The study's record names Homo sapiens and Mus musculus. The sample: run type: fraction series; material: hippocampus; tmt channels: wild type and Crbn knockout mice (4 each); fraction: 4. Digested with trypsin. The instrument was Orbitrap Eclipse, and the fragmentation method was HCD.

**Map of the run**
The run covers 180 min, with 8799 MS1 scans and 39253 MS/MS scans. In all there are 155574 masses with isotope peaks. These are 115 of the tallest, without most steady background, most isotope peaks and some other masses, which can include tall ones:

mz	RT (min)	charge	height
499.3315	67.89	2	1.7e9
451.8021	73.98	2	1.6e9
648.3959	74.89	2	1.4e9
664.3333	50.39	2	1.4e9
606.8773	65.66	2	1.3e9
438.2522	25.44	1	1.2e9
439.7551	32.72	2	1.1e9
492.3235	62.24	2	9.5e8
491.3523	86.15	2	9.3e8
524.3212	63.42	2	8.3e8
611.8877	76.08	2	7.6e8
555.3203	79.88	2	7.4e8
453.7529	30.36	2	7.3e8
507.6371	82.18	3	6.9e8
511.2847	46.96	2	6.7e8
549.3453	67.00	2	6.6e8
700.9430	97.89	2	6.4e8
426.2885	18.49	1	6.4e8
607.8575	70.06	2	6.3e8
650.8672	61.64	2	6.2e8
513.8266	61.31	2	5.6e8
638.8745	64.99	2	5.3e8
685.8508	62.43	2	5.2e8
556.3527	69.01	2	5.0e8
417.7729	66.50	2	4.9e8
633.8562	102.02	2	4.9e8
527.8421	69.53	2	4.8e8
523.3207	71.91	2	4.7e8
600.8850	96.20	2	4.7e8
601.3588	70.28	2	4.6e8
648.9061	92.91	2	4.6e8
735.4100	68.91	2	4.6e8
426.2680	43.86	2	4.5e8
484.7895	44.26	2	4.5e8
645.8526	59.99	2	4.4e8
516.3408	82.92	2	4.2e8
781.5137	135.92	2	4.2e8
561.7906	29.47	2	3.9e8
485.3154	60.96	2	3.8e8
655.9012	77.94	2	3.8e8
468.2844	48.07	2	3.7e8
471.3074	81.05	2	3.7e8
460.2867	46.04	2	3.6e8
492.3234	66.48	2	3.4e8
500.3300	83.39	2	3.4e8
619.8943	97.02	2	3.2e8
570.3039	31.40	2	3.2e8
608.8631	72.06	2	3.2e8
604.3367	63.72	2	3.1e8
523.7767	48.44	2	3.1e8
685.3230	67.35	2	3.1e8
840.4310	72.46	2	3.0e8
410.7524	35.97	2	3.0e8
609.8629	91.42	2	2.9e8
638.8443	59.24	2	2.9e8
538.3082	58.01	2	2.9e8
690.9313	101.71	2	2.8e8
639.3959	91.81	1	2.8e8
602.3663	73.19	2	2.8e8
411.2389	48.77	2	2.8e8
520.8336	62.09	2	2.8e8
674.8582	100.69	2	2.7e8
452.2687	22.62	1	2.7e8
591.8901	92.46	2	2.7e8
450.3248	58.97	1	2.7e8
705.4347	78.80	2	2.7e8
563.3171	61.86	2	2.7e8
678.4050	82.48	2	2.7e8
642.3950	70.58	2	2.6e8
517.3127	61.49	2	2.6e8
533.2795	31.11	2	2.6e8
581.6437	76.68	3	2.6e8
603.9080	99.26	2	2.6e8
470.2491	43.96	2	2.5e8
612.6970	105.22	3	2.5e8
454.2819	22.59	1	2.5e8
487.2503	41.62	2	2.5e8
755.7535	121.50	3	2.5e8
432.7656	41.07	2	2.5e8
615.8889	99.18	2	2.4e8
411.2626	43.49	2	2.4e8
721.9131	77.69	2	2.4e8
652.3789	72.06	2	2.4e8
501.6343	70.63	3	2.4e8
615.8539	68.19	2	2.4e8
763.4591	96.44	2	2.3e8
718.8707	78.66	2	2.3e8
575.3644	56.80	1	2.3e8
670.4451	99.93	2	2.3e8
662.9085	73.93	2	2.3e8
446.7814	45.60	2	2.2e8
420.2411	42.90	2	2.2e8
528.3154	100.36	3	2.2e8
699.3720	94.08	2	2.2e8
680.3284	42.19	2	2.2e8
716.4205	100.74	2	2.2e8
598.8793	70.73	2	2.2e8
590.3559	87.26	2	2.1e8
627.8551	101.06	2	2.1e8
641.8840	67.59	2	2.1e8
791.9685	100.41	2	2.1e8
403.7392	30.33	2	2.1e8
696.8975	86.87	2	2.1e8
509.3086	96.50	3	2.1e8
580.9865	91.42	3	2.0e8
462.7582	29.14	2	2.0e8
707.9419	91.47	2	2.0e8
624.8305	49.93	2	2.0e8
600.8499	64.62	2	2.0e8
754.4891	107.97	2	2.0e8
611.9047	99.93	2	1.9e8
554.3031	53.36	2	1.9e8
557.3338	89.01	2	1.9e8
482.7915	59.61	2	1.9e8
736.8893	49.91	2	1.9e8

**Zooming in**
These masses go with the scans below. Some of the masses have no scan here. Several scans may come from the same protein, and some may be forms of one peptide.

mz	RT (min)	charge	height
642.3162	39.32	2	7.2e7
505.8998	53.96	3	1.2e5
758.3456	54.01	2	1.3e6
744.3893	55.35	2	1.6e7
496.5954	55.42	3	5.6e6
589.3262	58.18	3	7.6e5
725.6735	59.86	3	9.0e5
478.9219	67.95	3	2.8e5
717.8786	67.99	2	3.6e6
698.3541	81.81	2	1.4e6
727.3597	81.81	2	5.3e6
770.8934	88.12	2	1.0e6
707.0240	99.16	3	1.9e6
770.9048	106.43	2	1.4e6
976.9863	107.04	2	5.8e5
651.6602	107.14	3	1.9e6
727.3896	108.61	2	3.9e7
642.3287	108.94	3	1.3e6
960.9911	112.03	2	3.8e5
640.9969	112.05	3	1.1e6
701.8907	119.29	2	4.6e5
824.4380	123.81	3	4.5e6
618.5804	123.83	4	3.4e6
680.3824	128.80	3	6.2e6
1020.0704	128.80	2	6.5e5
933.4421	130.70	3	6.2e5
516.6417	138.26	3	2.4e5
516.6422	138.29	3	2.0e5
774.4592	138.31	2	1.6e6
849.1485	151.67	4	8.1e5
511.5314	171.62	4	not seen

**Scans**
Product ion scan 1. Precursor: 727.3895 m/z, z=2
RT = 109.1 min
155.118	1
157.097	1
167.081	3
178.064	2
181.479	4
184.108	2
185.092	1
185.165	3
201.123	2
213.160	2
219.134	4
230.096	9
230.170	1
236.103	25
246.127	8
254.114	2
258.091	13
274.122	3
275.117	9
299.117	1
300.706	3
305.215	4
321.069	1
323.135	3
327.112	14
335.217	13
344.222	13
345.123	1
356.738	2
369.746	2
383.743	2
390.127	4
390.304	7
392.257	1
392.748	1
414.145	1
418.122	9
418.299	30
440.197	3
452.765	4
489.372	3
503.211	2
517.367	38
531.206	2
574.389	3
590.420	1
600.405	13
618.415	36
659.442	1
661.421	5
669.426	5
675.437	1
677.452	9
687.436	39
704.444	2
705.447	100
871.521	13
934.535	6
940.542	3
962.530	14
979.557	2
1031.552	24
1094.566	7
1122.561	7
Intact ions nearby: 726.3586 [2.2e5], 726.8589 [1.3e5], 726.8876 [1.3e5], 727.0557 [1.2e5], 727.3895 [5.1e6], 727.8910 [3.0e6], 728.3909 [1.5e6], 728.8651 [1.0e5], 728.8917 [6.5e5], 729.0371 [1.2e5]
Possible sequences:
1. (+304.21)-LVTSPC(+57.02)C(+57.02)IVT, 99%
Protein: Heat shock protein HSP 90-alpha (Hsp90aa1, P07901)
Fragment annotation: b4 (705.447), b4-H2O (687.436), b2 (517.367), b3 (618.415), b1 (418.299), b6 (962.530), SPC(+57.02)-H2O internal (327.112), b3-H2O (600.405), PC(+57.02) internal (258.091), PC(+57.02)C(+57.02) internal (418.122), a4 (677.452), PC(+57.02)-CO internal (230.096), C(+57.02)I-CO internal (246.127), a7 (1094.566), b7 (1122.561), a1 (390.304), a6 (934.535), tag ion (305.215), y2 (219.134), SP-H2O internal (167.081), IV-CO internal (185.165), C(+57.02)I internal (274.122), a2 (489.372), y2-H2O (201.123), PC(+57.02)C(+57.02)I internal (531.206), IV internal (213.160), a3 (590.420), C(+57.02)C(+57.02) internal (321.069), SPC(+57.02) internal (345.123), SP-CO internal (157.097), SP internal (185.092)

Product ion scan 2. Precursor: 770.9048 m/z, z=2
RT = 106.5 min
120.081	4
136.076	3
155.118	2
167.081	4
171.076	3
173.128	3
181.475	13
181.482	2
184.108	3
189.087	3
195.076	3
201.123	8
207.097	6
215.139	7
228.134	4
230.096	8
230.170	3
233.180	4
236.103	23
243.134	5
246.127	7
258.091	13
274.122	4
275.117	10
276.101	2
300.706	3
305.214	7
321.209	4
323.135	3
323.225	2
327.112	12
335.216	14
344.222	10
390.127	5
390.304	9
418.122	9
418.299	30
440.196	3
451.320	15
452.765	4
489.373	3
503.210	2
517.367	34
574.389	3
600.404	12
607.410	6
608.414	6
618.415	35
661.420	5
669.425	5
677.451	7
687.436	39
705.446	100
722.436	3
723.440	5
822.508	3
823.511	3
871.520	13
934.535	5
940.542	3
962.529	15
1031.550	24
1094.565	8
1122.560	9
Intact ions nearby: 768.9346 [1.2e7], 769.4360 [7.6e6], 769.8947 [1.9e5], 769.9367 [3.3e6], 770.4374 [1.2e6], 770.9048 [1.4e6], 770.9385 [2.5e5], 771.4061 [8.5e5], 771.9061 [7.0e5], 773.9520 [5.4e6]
Compared with scan 1, this peptide measures about 87.03 Da heavier. Shared peaks include scan 1's b1, b2, b3, b4, b6 and b7.
Possible sequences:
1. (+304.21)-LVTSPC(+57.02)C(+57.02)IVTS, 99%
Protein: Heat shock protein HSP 90-alpha (Hsp90aa1, P07901)
Fragment annotation: b4 (705.446), b4-H2O (687.436), b3 (618.415), b2 (517.367), b1 (418.299), b6 (962.529), PC(+57.02) internal (258.091), b3-H2O (600.404), PC(+57.02)C(+57.02) internal (418.122), b7 (1122.560), a1 (390.304), a7 (1094.565), VT internal (201.123), PC(+57.02)-CO internal (230.096), tag ion (305.214), C(+57.02)I-CO internal (246.127), a4 (677.451), y2 (207.097), a6 (934.535), C(+57.02)I internal (274.122), VT-CO internal (173.128), a2 (489.373), y2-H2O (189.087)

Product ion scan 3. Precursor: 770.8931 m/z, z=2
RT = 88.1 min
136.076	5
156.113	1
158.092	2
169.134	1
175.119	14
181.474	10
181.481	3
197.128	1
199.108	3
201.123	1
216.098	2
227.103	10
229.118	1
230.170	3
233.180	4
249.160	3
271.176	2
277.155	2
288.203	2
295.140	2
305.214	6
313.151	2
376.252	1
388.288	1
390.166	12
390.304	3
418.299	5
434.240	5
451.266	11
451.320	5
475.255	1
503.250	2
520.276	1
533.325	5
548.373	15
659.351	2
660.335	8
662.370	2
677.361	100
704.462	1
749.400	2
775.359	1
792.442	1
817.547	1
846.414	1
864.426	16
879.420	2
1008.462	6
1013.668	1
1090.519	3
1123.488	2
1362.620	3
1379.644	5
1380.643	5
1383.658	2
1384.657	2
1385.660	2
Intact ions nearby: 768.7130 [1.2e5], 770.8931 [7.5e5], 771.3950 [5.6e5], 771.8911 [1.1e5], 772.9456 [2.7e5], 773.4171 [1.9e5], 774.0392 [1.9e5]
Possible sequences:
1. (+304.21)-IN(+0.98)ESDPEYLR, 99%
Protein: Gamma-adducin (Add3, Q9QYB5)
Fragment annotation: y5 (677.361), b5 (864.426), y1 (175.119), PEY internal (390.166), y3 (451.266), PE internal (227.103), y5-NH3 (660.335), tag ion (305.214), y8 (1008.462), b2 (533.325), Imm-Y (136.076), b1 (418.299), y3-NH3 (434.240), a1 (390.304), b7 (1090.519), PE-CO internal (199.108), YL-CO internal (249.160), y2-NH3 (271.176), y1-NH3 (158.092), y2 (288.203), b3 (662.370), y5-H2O (659.351), y7 (879.420), b4 (749.400), y9 (1123.488), PEYL internal (503.250), YL internal (277.155), y6-NH3 (775.359), b5-H2O (846.414)

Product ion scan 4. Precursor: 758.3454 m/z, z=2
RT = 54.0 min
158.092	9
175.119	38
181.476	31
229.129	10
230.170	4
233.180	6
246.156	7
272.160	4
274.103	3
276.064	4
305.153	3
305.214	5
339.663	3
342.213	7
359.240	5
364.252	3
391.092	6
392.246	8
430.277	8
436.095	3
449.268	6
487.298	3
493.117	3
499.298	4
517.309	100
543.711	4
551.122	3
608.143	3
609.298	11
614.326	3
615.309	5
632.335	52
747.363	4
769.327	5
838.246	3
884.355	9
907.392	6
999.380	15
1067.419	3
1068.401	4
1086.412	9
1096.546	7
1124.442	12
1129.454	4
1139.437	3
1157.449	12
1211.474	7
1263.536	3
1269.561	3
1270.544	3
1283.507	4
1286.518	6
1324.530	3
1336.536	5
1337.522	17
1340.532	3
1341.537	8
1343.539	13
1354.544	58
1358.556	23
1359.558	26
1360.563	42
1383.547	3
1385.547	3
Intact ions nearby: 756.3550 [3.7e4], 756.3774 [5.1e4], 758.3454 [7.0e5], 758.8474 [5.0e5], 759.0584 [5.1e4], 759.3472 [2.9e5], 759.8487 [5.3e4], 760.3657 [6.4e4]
Possible sequences:
1. (+304.21)-SGC(+57.02)C(+57.02)DDSALAR, 99%
Protein: Calmodulin-regulated spectrin-associated protein 3 (Camsap3, Q80VC9)
Fragment annotation: y5 (517.309), y6 (632.335), y1 (175.119), b6 (999.380), y10 (1124.442), b8 (1157.449), b3 (609.298), y2-NH3 (229.129), b7 (1086.412), b5 (884.355), y1-NH3 (158.092), y4 (430.277), b1 (392.246), y2 (246.156), y3-NH3 (342.213), y8 (907.392), C(+57.02)DD internal (391.092), b2 (449.268), tag ion (305.214), y6-NH3 (615.309), y3 (359.240), b4 (769.327), y5-H2O (499.298), y7 (747.363), b7-H2O (1068.401), SAL internal (272.160), a8 (1129.454), C(+57.02)D internal (276.064), DSA internal (274.103), y6-H2O (614.326), y9 (1067.419), GC(+57.02)C(+57.02)D internal (493.117), b9 (1270.544), C(+57.02)C(+57.02)DD internal (551.122), a1 (364.252), b8-H2O (1139.437), C(+57.02)C(+57.02)D internal (436.095)

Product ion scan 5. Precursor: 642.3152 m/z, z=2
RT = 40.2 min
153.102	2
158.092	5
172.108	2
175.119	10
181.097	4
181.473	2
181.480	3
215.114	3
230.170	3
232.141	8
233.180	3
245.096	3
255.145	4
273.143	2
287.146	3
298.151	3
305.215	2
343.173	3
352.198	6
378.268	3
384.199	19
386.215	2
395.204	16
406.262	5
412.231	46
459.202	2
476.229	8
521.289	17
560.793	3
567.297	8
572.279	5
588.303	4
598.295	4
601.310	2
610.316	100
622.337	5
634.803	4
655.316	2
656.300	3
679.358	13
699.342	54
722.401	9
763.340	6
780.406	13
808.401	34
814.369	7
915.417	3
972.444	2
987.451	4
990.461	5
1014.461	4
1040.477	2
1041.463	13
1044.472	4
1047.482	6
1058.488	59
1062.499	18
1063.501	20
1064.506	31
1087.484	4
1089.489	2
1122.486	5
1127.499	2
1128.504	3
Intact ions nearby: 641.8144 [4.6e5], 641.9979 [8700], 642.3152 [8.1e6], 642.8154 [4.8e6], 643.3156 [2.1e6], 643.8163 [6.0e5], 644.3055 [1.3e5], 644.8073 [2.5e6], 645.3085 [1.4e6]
Possible sequences:
1. (+304.21)-TDTGEPM(+15.99)GR, 99%
Protein: Heat shock protein HSP 90-alpha (Hsp90aa1, P07901)
Fragment annotation: precursor-CH4SO^2+ (610.316), y7-CH4SO (699.342), y4-CH4SO (412.231), b5 (808.401), b2 (521.289), a5 (780.406), b4 (679.358), y1 (175.119), y4 (476.229), y2 (232.141), y8-CH4SO (814.369), y7 (763.340), b1 (406.262), y1-NH3 (158.092), b3 (622.337), y6-CH4SO (598.295), y2-NH3 (215.114), a1 (378.268), tag ion (305.215), y4-NH3 (459.202)

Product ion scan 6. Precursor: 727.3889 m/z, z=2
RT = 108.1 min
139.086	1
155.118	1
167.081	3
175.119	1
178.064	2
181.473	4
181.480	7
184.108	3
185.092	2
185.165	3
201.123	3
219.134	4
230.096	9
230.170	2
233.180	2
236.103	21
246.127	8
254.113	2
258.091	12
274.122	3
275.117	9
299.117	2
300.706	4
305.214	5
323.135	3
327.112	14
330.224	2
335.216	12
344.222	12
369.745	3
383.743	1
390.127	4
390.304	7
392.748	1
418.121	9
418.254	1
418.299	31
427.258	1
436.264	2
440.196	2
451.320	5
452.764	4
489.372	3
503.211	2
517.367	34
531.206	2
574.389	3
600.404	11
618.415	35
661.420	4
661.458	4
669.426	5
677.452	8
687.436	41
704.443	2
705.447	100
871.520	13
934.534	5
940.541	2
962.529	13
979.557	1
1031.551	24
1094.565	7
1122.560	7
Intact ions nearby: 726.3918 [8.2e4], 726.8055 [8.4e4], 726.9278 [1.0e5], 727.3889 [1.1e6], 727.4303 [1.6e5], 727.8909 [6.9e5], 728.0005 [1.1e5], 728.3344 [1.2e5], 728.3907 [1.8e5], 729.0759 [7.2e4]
The same precursor as scan 1. Recurring here: scan 1's b1, b2, b3, b4, b6, b7 and y2.
Possible sequences:
1. (+304.21)-LVTSPC(+57.02)C(+57.02)IVT, 99%
Protein: Heat shock protein HSP 90-alpha (Hsp90aa1, P07901)
Fragment annotation: b4 (705.447), b4-H2O (687.436), b3 (618.415), b2 (517.367), b1 (418.299), b6 (962.529), PC(+57.02) internal (258.091), b3-H2O (600.404), PC(+57.02)C(+57.02) internal (418.121), PC(+57.02)-CO internal (230.096), a4 (677.452), C(+57.02)I-CO internal (246.127), a1 (390.304), a7 (1094.565), b7 (1122.560), a6 (934.534), tag ion (305.214), y2 (219.134), SP-H2O internal (167.081), y2-H2O (201.123), C(+57.02)I internal (274.122), a2 (489.372), PC(+57.02)C(+57.02)I internal (531.206), SP internal (185.092)

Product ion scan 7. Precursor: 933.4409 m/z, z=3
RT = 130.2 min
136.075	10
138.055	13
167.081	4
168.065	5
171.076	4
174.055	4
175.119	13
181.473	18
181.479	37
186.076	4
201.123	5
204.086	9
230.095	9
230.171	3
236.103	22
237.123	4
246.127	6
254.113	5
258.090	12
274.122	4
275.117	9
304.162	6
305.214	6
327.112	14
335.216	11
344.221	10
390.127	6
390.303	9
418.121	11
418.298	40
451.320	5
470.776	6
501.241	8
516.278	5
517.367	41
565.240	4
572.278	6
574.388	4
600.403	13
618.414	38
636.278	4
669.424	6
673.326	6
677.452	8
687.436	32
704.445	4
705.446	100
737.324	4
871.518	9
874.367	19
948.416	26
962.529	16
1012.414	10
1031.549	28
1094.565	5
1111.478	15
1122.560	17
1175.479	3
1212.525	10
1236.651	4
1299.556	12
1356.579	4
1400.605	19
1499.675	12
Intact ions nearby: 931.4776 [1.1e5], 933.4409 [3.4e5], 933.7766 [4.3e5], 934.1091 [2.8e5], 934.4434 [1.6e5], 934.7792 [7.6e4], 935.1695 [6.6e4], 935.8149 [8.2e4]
Against scan 2, the neutral mass is about 1257.51 Da heavier. The peaks in common include that scan's b1, b2, b3, b4, b6 and b7.
Possible sequences:
1. (+304.21)-LVTSPC(+57.02)C(+57.02)IVTSTYGW(+31.99)TANM(+15.99)ER, 85%
Protein: Heat shock protein HSP 90-alpha (Hsp90aa1, P07901)
Fragment annotation: b4 (705.446), b2 (517.367), b1 (418.298), b3 (618.414), b4-H2O (687.436), y8-CH4SO (948.416), y12-CH4SO (1400.605), b7 (1122.560), b6 (962.529), y9-CH4SO (1111.478), y1 (175.119), b3-H2O (600.403), PC(+57.02) internal (258.090), y11-CH4SO (1299.556), y13-CH4SO (1499.675), PC(+57.02)C(+57.02) internal (418.121), Imm-Y (136.075), y10-CH4SO (1212.525), y8 (1012.414), PC(+57.02)-CO internal (230.095), a1 (390.303), a4 (677.452), y4-CH4SO (501.241), tag ion (305.214), y6-CH4SO (673.326), y2 (304.162), y5-CH4SO (572.278), a7 (1094.565), VT internal (201.123), y4 (565.240), y5 (636.278), y4-H2O^2+ (274.122), y6 (737.324), y9 (1175.479)

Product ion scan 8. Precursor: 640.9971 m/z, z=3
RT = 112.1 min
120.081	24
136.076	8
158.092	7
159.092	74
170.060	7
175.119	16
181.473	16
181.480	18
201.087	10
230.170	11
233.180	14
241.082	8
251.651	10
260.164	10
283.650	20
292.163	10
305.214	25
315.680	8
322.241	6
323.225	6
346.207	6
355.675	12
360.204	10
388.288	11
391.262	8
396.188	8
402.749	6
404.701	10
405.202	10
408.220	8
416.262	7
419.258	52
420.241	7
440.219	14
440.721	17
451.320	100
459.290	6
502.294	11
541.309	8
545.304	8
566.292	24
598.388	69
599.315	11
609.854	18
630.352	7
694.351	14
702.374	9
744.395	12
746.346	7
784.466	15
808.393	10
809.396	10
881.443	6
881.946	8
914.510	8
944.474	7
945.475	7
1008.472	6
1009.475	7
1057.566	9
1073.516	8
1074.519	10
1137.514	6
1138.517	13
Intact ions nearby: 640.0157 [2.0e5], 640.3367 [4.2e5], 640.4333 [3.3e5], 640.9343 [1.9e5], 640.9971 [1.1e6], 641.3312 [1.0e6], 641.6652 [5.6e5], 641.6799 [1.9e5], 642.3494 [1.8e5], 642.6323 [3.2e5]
Possible sequences:
1. (+304.21)-NM(+15.99)QNAEEWFK(+304.21), 99%
Protein: Neurofilament light polypeptide (Nefl, P08551)
Fragment annotation: y1 (451.320), Imm-W (159.092), y2 (598.388), b1 (419.258), tag ion (305.214), b2 (566.292), Imm-F (120.081), y3 (784.466), b3 (694.351), b4-CH4SO (744.395), b2-CH4SO (502.294), b4 13C (809.396), b4 (808.393), AE internal (201.087), b7-CH4SO 13C (1074.519), a1 (391.262), b7-CH4SO (1073.516), b6-CH4SO 13C (945.475), b6-CH4SO (944.474), b3-CH4SO (630.352), b6 13C (1009.475), b6 (1008.472), b7 (1137.514)

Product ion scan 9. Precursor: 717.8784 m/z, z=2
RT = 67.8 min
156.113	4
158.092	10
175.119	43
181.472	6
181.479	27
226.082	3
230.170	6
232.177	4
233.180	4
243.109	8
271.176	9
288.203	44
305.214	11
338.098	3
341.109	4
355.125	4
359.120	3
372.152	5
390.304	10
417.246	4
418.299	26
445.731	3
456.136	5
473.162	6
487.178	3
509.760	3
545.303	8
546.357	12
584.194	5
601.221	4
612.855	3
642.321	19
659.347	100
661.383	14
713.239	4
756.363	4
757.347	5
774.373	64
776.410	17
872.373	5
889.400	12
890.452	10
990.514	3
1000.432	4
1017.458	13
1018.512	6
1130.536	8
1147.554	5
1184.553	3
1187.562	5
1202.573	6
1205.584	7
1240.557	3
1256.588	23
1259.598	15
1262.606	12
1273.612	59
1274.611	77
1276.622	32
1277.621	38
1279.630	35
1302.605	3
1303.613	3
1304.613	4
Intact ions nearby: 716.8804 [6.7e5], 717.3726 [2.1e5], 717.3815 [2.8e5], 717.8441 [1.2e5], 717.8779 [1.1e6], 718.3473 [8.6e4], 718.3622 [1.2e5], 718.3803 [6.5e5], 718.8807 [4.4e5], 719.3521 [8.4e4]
Possible sequences:
1. (+304.21)-LQDDNQELR, 99%
Protein: Coiled-coil domain-containing protein 85C (Ccdc85c, E9Q6B2)
Fragment annotation: y5 (659.347), y6 (774.373), y2 (288.203), y1 (175.119), b1 (418.299), y5-NH3 (642.321), b4 (776.410), b3 (661.383), y8 (1017.458), b2 (546.357), y7 (889.400), tag ion (305.214), a1 (390.304), y1-NH3 (158.092), b5 (890.452), y2-NH3 (271.176), b7-NH3 (1130.536), y4 (545.303), NQ internal (243.109), QDDN internal (473.162), b6 (1018.512), y6-NH3 (757.347), NQE internal (372.152), y7-NH3 (872.373), b7 (1147.554), y6-H2O (756.363), y3 (417.246), y8-NH3 (1000.432), DNQE internal (487.178), QDD internal (359.120), a6 (990.514)

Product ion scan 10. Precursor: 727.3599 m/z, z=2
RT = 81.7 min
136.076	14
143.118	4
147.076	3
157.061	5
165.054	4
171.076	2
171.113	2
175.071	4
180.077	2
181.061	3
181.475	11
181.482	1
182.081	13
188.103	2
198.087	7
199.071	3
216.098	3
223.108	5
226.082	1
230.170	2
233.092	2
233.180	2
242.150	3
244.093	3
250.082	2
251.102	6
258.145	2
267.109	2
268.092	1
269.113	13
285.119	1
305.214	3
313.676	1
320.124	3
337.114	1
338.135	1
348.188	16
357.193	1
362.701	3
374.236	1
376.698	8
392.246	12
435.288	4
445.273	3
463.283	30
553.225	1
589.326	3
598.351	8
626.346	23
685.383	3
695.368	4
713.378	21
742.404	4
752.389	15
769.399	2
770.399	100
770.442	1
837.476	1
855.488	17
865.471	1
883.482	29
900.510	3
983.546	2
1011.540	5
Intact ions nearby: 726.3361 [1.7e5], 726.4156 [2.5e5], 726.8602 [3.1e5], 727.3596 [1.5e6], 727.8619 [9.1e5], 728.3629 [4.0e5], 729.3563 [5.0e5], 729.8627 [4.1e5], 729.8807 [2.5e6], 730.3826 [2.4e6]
Possible sequences:
1. (+304.21)-SAYSGLQSSSY, 99%
Protein: Neurofilament light polypeptide (Nefl, P08551)
Fragment annotation: b5 (770.399), b2 (463.283), b6 (883.482), b3 (626.346), b4 (713.378), a6 (855.488), b5-H2O (752.389), Imm-Y (136.076), y1 (182.081), y2 (269.113), b1 (392.246), a3 (598.351), QS-H2O internal (198.087), y2-H2O (251.102), SS-H2O internal (157.061), b7 (1011.540), b4-H2O (695.368), GL-CO internal (143.118), a5 (742.404), a2 (435.288), SS internal (175.071), SS-CO internal (147.076), QS internal (216.098), a4 (685.383), tag ion (305.214), LQ internal (242.150), b2-H2O (445.273), GL internal (171.113), QS-CO internal (188.103), SGL internal (258.145), a7 (983.546), b6-H2O (865.471), y3-H2O (338.135), y5-H2O (553.225)

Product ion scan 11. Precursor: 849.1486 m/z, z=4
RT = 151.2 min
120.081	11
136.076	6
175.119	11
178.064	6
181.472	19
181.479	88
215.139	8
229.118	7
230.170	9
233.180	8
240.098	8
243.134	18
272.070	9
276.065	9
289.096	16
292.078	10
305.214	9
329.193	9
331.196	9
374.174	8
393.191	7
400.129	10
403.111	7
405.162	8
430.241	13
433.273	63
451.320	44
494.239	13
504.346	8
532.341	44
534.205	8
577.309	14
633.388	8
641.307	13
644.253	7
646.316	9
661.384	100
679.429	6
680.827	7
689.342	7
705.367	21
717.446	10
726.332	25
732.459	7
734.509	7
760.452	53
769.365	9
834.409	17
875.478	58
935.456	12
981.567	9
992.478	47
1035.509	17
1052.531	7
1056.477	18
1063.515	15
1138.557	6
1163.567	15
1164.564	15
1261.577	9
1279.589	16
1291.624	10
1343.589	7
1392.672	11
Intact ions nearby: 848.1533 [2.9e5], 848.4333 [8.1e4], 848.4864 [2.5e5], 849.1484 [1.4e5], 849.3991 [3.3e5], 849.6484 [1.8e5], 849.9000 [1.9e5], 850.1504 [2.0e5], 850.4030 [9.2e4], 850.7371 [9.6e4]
Possible sequences:
1. (+304.21)-QVEVDC(+57.02)QQC(+57.02)MLEILDTAGTEQFTAM(+15.99)R, 99%
Protein: Ras-related protein Rap-1A (Rap1a, P62835)
Fragment annotation: b3 (661.384), b1 (433.273), b5 (875.478), b4 (760.452), y9-CH4SO (992.478), b2 (532.341), y6-CH4SO (705.367), y9 (1056.477), LE internal (243.134), y7-CH4SO (834.409), b6 (1035.509), C(+57.02)Q internal (289.096), y12-CH4SO (1279.589), y10-CH4SO (1063.515), y11-CH4SO (1164.564), b7 (1163.567), y5-CH4SO (577.309), y4 (494.239), y4-CH4SO (430.241), y5 (641.307), y8-CH4SO (935.456), y1 (175.119), y13-CH4SO (1392.672), Imm-F (120.081), b8 (1291.624), C(+57.02)M internal (292.078), tag ion (305.214), y6 (769.365), y3-CH4SO (329.193), DC(+57.02) internal (276.065), C(+57.02)ML internal (405.162), LE-CO internal (215.139), C(+57.02)MLE internal (534.205), a2 (504.346), MLE internal (374.174), a3 (633.388), VE internal (229.118), a4 (732.459), y3 (393.191), y12 (1343.589)

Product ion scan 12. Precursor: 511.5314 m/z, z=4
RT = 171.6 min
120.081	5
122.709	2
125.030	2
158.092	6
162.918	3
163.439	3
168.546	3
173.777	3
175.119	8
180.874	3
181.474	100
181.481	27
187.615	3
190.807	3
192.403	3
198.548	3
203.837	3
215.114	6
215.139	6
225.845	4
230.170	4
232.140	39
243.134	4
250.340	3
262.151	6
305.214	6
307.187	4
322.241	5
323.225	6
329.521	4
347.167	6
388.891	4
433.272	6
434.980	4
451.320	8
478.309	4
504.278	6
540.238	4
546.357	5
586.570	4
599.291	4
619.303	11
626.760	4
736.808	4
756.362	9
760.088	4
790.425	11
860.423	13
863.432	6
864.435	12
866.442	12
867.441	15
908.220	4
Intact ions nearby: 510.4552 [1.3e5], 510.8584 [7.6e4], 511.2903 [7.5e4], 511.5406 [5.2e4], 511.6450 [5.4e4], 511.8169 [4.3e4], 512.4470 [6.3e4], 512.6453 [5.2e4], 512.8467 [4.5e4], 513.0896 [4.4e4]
Possible sequences: not identified

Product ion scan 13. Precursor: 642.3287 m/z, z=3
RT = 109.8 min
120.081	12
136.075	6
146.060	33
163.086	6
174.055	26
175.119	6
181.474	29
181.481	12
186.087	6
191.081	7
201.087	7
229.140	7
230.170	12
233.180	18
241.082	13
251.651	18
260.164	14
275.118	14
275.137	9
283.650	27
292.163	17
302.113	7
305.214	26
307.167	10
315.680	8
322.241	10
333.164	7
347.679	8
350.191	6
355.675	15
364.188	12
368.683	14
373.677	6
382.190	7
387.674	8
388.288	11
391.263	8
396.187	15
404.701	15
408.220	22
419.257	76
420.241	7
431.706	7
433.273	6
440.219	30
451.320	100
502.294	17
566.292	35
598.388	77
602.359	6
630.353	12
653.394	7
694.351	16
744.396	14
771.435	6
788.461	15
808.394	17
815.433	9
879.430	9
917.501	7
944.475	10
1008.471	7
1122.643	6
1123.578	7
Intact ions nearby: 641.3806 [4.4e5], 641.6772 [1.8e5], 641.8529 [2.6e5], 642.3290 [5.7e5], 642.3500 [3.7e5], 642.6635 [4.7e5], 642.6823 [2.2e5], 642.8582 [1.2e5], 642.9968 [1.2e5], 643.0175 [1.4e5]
Against scan 8, the neutral mass is about 3.99 Da heavier. Recurring here: that scan's b1, b2, b3, b4, b6, y1 and y2. Moved by the same mass: that scan's y3 to 788.461.
Possible sequences:
1. (+304.21)-NM(+15.99)QNAEEW(+3.99)FK(+304.21), 90%
Protein: Neurofilament light polypeptide (Nefl, P08551)
Fragment annotation: y1 (451.320), y2 (598.388), b1 (419.257), b2 (566.292), tag ion (305.214), b2-CH4SO (502.294), b4 (808.394), b3 (694.351), y3 (788.461), b4-CH4SO (744.396), b3-CH4SO (630.353), Imm-F (120.081), b6-CH4SO (944.475), b5-CH4SO (815.433), b5 (879.430), a1 (391.263), b6 (1008.471), y4 (917.501), y3-NH3 (771.435)

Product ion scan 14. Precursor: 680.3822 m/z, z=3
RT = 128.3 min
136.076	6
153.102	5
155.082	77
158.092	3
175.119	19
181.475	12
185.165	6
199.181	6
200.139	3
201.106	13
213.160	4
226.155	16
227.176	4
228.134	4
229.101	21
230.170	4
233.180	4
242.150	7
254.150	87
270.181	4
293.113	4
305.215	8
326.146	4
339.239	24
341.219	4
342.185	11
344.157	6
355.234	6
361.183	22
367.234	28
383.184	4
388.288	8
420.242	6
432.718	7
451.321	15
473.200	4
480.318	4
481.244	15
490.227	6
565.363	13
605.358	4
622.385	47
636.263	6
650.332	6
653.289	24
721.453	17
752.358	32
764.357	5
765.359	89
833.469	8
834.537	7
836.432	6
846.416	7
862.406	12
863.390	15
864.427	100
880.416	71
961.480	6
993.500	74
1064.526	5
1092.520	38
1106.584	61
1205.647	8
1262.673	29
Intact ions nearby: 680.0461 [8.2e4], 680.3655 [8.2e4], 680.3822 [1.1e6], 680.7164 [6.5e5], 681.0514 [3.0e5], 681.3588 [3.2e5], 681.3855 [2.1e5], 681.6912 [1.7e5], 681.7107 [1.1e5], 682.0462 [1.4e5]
Possible sequences:
1. (+304.21)-DTEDVPMILVGNK(+304.21), 99%
Protein: Ras-related protein Rap-1A (Rap1a, P62835)
Fragment annotation: b5 (864.427), b4 (765.359), y3 (622.385), b7 (1092.520), y4 (721.453), y1 (451.321), y2 (565.363), PMI internal (342.185), tag ion (305.215), y5 (834.537), b5-H2O (846.416), b6 (961.480), a5 (836.432), b1 (420.242), b3 (650.332), a7 (1064.526), LVG internal (270.181), y3-NH3 (605.358)

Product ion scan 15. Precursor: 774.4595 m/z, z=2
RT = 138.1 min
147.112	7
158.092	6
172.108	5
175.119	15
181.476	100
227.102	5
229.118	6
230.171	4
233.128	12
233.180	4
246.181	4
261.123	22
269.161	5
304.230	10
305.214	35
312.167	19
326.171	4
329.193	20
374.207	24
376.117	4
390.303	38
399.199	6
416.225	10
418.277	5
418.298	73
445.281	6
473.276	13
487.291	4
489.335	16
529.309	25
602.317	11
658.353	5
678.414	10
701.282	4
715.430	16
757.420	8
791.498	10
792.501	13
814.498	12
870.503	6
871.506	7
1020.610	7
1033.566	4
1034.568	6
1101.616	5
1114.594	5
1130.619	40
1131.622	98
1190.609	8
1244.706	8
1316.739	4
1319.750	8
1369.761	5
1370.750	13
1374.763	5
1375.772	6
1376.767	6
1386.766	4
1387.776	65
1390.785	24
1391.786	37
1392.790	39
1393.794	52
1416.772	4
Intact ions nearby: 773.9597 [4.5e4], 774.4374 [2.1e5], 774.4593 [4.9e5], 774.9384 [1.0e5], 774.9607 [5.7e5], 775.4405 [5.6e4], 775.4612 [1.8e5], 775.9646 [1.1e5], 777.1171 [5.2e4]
Possible sequences:
1. (+304.21)-LPYLVELSPGR, 99%
Protein: Afadin (Afdn, Q9QZQ1)
Fragment annotation: b1 (418.298), y10 (1130.619), a1 (390.303), tag ion (305.214), y5 (529.309), PYL internal (374.207), y3 (329.193), y3-NH3 (312.167), y1 (175.119), PYLV internal (473.276), PYLVE internal (602.317), b4 (791.498), b3 (678.414), y4 (416.225), y7 (757.420), y4-NH3 (399.199), y1-NH3 (158.092), y8 (870.503), y6 (658.353), y9 (1033.566)

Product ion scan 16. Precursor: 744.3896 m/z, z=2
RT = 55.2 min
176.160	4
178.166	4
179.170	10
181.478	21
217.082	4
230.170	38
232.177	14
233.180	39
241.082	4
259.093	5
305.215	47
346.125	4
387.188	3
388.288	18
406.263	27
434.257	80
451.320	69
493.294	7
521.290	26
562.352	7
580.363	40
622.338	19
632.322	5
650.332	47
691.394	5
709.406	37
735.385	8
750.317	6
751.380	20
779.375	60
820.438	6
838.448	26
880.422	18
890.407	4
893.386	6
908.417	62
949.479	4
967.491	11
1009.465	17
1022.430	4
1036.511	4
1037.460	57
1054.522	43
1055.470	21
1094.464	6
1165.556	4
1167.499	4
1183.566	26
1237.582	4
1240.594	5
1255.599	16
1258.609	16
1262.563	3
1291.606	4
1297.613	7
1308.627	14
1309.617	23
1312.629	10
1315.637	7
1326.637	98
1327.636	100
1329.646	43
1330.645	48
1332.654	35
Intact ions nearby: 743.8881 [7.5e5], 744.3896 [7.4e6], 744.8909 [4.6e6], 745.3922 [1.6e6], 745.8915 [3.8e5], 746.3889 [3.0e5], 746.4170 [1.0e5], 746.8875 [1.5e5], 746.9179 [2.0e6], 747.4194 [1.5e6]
Possible sequences:
1. (+304.21)-ESEEEEK(+304.21), 99%
Protein: Neurofilament light polypeptide (Nefl, P08551)
Fragment annotation: b1 (434.257), y1 (451.320), b5 (908.417), b4 (779.375), b6 (1037.460), b3 (650.332), tag ion (305.215), y6 (1054.522), y2 (580.363), y3 (709.406), a1 (406.263), y4 (838.448), b2 (521.290), a4 (751.380), a3 (622.338), a5 (880.422), a6 (1009.465), y5 (967.491), precursor-H2O^2+ (735.385), y2-H2O (562.352), a2 (493.294), y4-H2O (820.438), b3-H2O (632.322), y3-H2O (691.394), EE internal (259.093), y6-H2O (1036.511), b5-H2O (890.407), SEE internal (346.125), y5-H2O (949.479), EE-H2O internal (241.082), SE internal (217.082)

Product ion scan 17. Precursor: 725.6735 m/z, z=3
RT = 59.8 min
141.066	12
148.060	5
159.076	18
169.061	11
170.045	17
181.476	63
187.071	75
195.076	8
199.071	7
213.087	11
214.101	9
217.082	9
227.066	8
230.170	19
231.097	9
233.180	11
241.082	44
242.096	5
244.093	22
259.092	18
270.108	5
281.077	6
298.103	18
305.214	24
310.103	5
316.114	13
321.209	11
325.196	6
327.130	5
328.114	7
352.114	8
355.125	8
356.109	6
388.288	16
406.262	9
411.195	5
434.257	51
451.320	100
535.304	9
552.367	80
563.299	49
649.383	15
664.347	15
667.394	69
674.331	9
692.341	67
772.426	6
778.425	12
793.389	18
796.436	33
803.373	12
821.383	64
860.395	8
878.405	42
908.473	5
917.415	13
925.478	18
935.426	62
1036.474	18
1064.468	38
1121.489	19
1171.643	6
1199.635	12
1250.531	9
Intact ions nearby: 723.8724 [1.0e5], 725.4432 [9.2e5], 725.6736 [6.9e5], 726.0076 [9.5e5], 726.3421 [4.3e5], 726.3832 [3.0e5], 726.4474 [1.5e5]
Possible sequences:
1. (+304.21)-EEEEGGEGEEEDTK(+304.21), 99%
Protein: Neurofilament light polypeptide (Nefl, P08551)
Fragment annotation: y1 (451.320), y2 (552.367), EG internal (187.071), y3 (667.394), b3 (692.341), b4 (821.383), b6 (935.426), b1 (434.257), b2 (563.299), EE-H2O internal (241.082), b5 (878.405), b7 (1064.468), y4 (796.436), tag ion (305.214), EGG internal (244.093), b8 (1121.489), EE internal (259.092), EEG-H2O internal (298.103), a4 (793.389), a7 (1036.474), y5 (925.478), EG-CO internal (159.076), a3 (664.347), y3-H2O (649.383), b6-H2O (917.415), EEG internal (316.114), y4-H2O (778.425), b4-H2O (803.373), EG-H2O internal (169.061), a2 (535.304), b3-H2O (674.331), b9 (1250.531), EE-CO internal (231.097), DT internal (217.082), a1 (406.262), b5-H2O (860.395), DT-H2O internal (199.071), y3-H2O^2+ (325.196)

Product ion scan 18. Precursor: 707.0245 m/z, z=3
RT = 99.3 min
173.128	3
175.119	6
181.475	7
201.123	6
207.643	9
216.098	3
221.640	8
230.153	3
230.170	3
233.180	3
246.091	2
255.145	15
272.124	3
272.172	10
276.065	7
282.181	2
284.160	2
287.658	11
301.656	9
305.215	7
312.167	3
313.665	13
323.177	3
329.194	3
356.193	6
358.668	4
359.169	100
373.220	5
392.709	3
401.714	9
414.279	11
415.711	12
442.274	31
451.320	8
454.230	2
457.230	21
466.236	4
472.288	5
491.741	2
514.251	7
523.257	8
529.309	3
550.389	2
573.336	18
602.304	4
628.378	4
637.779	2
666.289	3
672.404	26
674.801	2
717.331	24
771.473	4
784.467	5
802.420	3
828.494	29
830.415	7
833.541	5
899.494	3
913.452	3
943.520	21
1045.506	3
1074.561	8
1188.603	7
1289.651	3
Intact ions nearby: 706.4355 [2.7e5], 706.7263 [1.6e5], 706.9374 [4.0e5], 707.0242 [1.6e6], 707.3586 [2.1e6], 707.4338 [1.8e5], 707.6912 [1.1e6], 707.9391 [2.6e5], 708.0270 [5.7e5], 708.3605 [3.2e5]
Possible sequences:
1. (+304.21)-HC(+57.02)DLTNMDGVVTVTPR, 99%
Protein: Afadin (Afdn, Q9QZQ1)
Fragment annotation: b3^2+ (359.169), b1 (442.274), y8 (828.494), y6 (672.404), b3 (717.331), b5-H2O^2+ (457.230), y9 (943.520), y5 (573.336), y2-NH3 (255.145), b4^2+ (415.711), a1 (414.279), y2 (272.172), b2^2+ (301.656), b1^2+ (221.640), y10 (1074.561), b6^2+ (523.257), y11 (1188.603), C(+57.02)D internal (276.065), b4 (830.415), tag ion (305.215), b6-H2O^2+ (514.251), VT internal (201.123), y1 (175.119), y3-NH3 (356.193), y3 (373.220), y4 (472.288), b2 (602.304), y7 (771.473), b5^2+ (466.236), DGV internal (272.124), y12 (1289.651), b6 (1045.506), a4 (802.420), VT-CO internal (173.128), b5-H2O (913.452), TN internal (216.098), b9-NH3^2+ (666.289), NM internal (246.091), b8-NH3^2+ (637.779), b9^2+ (674.801)

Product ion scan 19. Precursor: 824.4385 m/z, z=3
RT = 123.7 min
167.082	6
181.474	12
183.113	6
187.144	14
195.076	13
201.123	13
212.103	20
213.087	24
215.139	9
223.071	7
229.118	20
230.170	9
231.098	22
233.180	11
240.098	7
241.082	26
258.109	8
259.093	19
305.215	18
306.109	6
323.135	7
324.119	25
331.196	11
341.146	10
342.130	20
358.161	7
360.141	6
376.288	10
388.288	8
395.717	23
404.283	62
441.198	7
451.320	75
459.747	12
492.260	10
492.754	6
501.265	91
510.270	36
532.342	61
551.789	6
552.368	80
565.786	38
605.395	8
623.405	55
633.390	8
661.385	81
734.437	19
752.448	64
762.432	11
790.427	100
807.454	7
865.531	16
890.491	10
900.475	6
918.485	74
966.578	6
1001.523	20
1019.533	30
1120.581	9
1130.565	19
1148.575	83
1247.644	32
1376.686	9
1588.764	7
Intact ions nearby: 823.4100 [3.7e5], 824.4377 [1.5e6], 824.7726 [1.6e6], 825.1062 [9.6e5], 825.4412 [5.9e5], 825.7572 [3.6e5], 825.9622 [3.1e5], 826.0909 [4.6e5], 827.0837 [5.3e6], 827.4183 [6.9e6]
Possible sequences:
1. (+304.21)-VQEEQTEVEETIEATK(+304.21), 99%
Protein: Neurofilament light polypeptide (Nefl, P08551)
Fragment annotation: b4 (790.427), b7 (1148.575), b3 (661.385), y2 (552.368), y1 (451.320), b5 (918.485), y4 (752.448), b1 (404.283), b2 (532.342), y3 (623.405), b8 (1247.644), b6 (1019.533), EE-H2O internal (241.082), TE-H2O internal (213.087), TE internal (231.098), EV internal (229.118), b6-H2O (1001.523), EET-H2O internal (342.130), EE internal (259.093), y4-H2O (734.437), b7-H2O (1130.565), tag ion (305.215), y5 (865.531), TI-CO internal (187.144), EV-CO internal (201.123), a4 (762.432), a1 (376.288), a5 (890.491), a7 (1120.581), TI internal (215.139), b9 (1376.686), QE internal (258.109), y3-H2O (605.395), a3 (633.390), QE-H2O internal (240.098), EVE internal (358.161), b11-H2O (1588.764), y6 (966.578), EET internal (360.141), b5-H2O (900.475)

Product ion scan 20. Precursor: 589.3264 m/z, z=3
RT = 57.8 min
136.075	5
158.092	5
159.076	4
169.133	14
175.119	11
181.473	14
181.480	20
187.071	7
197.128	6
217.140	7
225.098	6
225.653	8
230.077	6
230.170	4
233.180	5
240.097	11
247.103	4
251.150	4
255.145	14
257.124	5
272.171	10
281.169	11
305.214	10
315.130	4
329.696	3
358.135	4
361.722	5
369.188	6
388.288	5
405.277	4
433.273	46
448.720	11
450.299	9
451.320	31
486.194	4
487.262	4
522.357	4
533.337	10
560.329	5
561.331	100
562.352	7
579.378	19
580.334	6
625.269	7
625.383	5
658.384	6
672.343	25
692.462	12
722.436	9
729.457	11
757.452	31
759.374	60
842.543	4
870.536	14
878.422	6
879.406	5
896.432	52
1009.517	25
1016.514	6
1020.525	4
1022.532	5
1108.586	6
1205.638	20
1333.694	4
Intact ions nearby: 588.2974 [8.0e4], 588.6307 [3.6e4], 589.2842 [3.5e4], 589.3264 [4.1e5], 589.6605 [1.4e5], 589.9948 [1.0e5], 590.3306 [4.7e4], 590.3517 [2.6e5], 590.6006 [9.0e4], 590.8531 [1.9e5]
Possible sequences:
1. (+304.21)-QQPVIHSGQTNPR, 99%
Protein: Pancreatic progenitor cell differentiation and proliferation factor (Ppdpf, Q9CR37)
Fragment annotation: b2 (561.331), y7 (759.374), y8 (896.432), b1 (433.273), b4 (757.452), y6 (672.343), y9 (1009.517), y11 (1205.638), y2-NH3 (255.145), b5 (870.536), PV-CO internal (169.133), y8^2+ (448.720), a4 (729.457), y1 (175.119), tag ion (305.214), a2 (533.337), y2 (272.171), b3 (658.384), PV internal (197.128), y10 (1108.586), HS internal (225.098), y3-NH3 (369.188), y8-H2O (878.422), y1-NH3 (158.092), y8-NH3 (879.406), y12 (1333.694), y4 (487.262), IH internal (251.150), a1 (405.277), a5 (842.543)

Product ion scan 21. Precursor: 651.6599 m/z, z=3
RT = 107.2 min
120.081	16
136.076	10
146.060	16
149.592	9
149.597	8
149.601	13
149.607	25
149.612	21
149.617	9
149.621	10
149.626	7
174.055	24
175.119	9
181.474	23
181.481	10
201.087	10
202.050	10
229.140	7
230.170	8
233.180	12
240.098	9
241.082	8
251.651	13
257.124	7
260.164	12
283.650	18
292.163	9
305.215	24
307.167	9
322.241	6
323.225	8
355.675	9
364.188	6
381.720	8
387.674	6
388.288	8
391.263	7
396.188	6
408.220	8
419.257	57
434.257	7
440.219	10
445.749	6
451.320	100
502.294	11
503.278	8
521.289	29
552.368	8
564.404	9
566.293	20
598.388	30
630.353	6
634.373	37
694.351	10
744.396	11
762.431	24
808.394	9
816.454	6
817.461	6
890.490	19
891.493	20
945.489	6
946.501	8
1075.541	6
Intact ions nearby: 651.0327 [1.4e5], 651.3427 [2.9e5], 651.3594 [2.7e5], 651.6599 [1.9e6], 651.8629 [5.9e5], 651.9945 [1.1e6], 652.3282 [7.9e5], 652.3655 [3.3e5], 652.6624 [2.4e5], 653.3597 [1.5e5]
Relative to scan 8, this peptide measures about 31.99 Da heavier. Shared peaks include that scan's b1, b2, b3, b4, y1 and y2. Shifted by that mass: that scan's y3 to 816.454.
Possible sequences:
1. (+304.21)-NM(+15.99)QNAEEW(+31.99)FK(+304.21), 90%
Protein: Neurofilament light polypeptide (Nefl, P08551)
Fragment annotation: y1 (451.320), b1 (419.257), y2 (598.388), tag ion (305.215), b2 (566.293), Imm-F (120.081), b2-CH4SO (502.294), b4-CH4SO (744.396), b3 (694.351), b4 (808.394), a1 (391.263), b3-CH4SO (630.353), y3 (816.454)

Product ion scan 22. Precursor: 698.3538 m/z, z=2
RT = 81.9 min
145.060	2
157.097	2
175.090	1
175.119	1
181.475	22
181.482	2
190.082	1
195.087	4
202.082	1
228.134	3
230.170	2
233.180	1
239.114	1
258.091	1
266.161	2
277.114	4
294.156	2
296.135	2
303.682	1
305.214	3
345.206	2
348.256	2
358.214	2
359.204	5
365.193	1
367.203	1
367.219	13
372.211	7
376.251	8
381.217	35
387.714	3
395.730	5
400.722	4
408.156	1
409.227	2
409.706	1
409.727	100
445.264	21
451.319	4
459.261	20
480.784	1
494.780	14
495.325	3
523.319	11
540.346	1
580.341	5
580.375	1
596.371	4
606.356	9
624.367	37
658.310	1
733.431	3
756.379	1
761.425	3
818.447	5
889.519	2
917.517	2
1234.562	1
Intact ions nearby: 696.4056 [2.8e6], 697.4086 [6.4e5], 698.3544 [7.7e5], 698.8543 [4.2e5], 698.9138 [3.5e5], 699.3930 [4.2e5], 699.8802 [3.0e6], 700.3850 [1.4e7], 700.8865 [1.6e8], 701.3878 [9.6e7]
Possible sequences:
1. (+304.21)-AFTHGVAMSGGG, 99%
Protein: Gamma-adducin (Add3, Q9QYB5)
Fragment annotation: b3 (624.367), b6^2+ (459.261), b7^2+ (494.780), b2 (523.319), b3-H2O (606.356), b1 (376.251), b5 (818.447), a3 (596.371), y4 (277.114), b4 (761.425), a2 (495.325), GVA internal (228.134), tag ion (305.214), a4 (733.431), a1 (348.256), HGV internal (294.156), b6 (917.517), a6 (889.519), THG internal (296.135), y3 (190.082), y5 (408.156), SGG internal (202.082), HGVA internal (365.193)

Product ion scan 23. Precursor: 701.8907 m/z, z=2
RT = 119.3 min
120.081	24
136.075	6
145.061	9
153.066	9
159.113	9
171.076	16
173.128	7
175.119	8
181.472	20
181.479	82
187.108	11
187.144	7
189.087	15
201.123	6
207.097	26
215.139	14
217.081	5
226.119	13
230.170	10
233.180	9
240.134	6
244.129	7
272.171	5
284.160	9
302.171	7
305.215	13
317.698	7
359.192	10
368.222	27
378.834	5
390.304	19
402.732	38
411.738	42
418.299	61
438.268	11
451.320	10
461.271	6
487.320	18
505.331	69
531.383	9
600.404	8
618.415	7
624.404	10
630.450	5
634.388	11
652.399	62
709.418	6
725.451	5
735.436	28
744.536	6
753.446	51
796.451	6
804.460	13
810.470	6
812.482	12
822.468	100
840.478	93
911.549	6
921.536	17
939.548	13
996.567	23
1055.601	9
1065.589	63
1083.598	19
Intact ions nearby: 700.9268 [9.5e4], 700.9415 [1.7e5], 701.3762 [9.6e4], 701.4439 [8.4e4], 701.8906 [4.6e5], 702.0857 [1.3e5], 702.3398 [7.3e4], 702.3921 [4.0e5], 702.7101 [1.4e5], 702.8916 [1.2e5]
Possible sequences:
1. (+304.21)-LSFTSVGSITS, 99%
Protein: Neurofilament light polypeptide (Nefl, P08551)
Fragment annotation: b5-H2O (822.468), b5 (840.478), b2 (505.331), b8-H2O (1065.589), b3 (652.399), b1 (418.299), b4 (753.446), b4-H2O (735.436), y2 (207.097), Imm-F (120.081), b7 (996.567), b8 (1083.598), a1 (390.304), b2-H2O (487.320), b6-H2O (921.536), y2-H2O (189.087), IT internal (215.139), SVG-H2O internal (226.119), tag ion (305.215), b6 (939.548), a5 (812.482), SV internal (187.108), b3-H2O (634.388), GSIT internal (359.192), a3 (624.404), SV-CO internal (159.113), GS internal (145.061), a8 (1055.601), y3-H2O (302.171), SVG internal (244.129), IT-CO internal (187.144), SI-CO internal (173.128), SI internal (201.123), a6 (911.549), a4 (725.451)

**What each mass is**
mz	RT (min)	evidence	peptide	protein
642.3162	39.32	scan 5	(+304.21)-TDTGEPM(+15.99)GR	Hsp90aa1
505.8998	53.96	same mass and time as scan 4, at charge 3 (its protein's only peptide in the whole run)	(+304.21)-SGC(+57.02)C(+57.02)DDSALAR	Camsap3 (rests on one peptide)
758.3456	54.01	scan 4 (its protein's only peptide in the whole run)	(+304.21)-SGC(+57.02)C(+57.02)DDSALAR	Camsap3 (rests on one peptide)
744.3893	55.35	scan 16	(+304.21)-ESEEEEK(+304.21)	Nefl
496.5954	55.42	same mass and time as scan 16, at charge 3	(+304.21)-ESEEEEK(+304.21)	Nefl
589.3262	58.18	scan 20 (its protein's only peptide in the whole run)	(+304.21)-QQPVIHSGQTNPR	Ppdpf (rests on one peptide)
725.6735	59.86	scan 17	(+304.21)-EEEEGGEGEEEDTK(+304.21)	Nefl
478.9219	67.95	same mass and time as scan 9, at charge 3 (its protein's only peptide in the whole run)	(+304.21)-LQDDNQELR	Ccdc85c (rests on one peptide)
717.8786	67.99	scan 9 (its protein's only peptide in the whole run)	(+304.21)-LQDDNQELR	Ccdc85c (rests on one peptide)
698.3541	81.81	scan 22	(+304.21)-AFTHGVAMSGGG	Add3
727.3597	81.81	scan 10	(+304.21)-SAYSGLQSSSY	Nefl
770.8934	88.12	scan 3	(+304.21)-IN(+0.98)ESDPEYLR	Add3
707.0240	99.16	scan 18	(+304.21)-HC(+57.02)DLTNMDGVVTVTPR	Afdn
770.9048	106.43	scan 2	(+304.21)-LVTSPC(+57.02)C(+57.02)IVTS	Hsp90aa1
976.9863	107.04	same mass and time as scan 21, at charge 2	(+304.21)-NM(+15.99)QNAEEW(+31.99)FK(+304.21)	Nefl
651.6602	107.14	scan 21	(+304.21)-NM(+15.99)QNAEEW(+31.99)FK(+304.21)	Nefl
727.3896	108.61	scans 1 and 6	(+304.21)-LVTSPC(+57.02)C(+57.02)IVT	Hsp90aa1
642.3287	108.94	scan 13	(+304.21)-NM(+15.99)QNAEEW(+3.99)FK(+304.21)	Nefl
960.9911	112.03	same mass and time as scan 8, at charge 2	(+304.21)-NM(+15.99)QNAEEWFK(+304.21)	Nefl
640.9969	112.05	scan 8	(+304.21)-NM(+15.99)QNAEEWFK(+304.21)	Nefl
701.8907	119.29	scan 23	(+304.21)-LSFTSVGSITS	Nefl
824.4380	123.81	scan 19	(+304.21)-VQEEQTEVEETIEATK(+304.21)	Nefl
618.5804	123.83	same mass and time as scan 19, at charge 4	(+304.21)-VQEEQTEVEETIEATK(+304.21)	Nefl
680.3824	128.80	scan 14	(+304.21)-DTEDVPMILVGNK(+304.21)	Rap1a
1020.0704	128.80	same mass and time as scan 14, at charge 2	(+304.21)-DTEDVPMILVGNK(+304.21)	Rap1a
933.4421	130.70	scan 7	(+304.21)-LVTSPC(+57.02)C(+57.02)IVTSTYGW(+31.99)TANM(+15.99)ER	Hsp90aa1
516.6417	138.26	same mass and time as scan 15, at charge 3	(+304.21)-LPYLVELSPGR	Afdn
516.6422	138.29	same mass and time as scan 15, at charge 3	(+304.21)-LPYLVELSPGR	Afdn
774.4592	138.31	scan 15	(+304.21)-LPYLVELSPGR	Afdn
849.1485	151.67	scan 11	(+304.21)-QVEVDC(+57.02)QQC(+57.02)MLEILDTAGTEQFTAM(+15.99)R	Rap1a
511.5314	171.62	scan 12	unassigned	-

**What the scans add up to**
- Scans 1, 2, 5, 6 and 7: 4 peptides of Heat shock protein HSP 90-alpha (Hsp90aa1, P07901). These scans cover residues 174-182 and 593-613 of its 733 residues.
- Scans 3 and 22: 2 peptides of Gamma-adducin (Add3, Q9QYB5). These scans cover residues 28-37 and 343-354 of its 706 residues.
- Scans 8, 10, 13, 16, 17, 19, 21 and 23: 6 peptides of Neurofilament light polypeptide (Nefl, P08551). These scans cover residues 273-282, 401-411, 423-433, 448-463 and 508-528 of its 543 residues.
- Scans 11 and 14: 2 peptides of Ras-related protein Rap-1A (Rap1a, P62835). These scans cover residues 43-68 and 105-117 of its 184 residues.
- Scans 15 and 18: 2 peptides of Afadin (Afdn, Q9QZQ1). These scans cover residues 384-394 and 449-464 of its 1820 residues.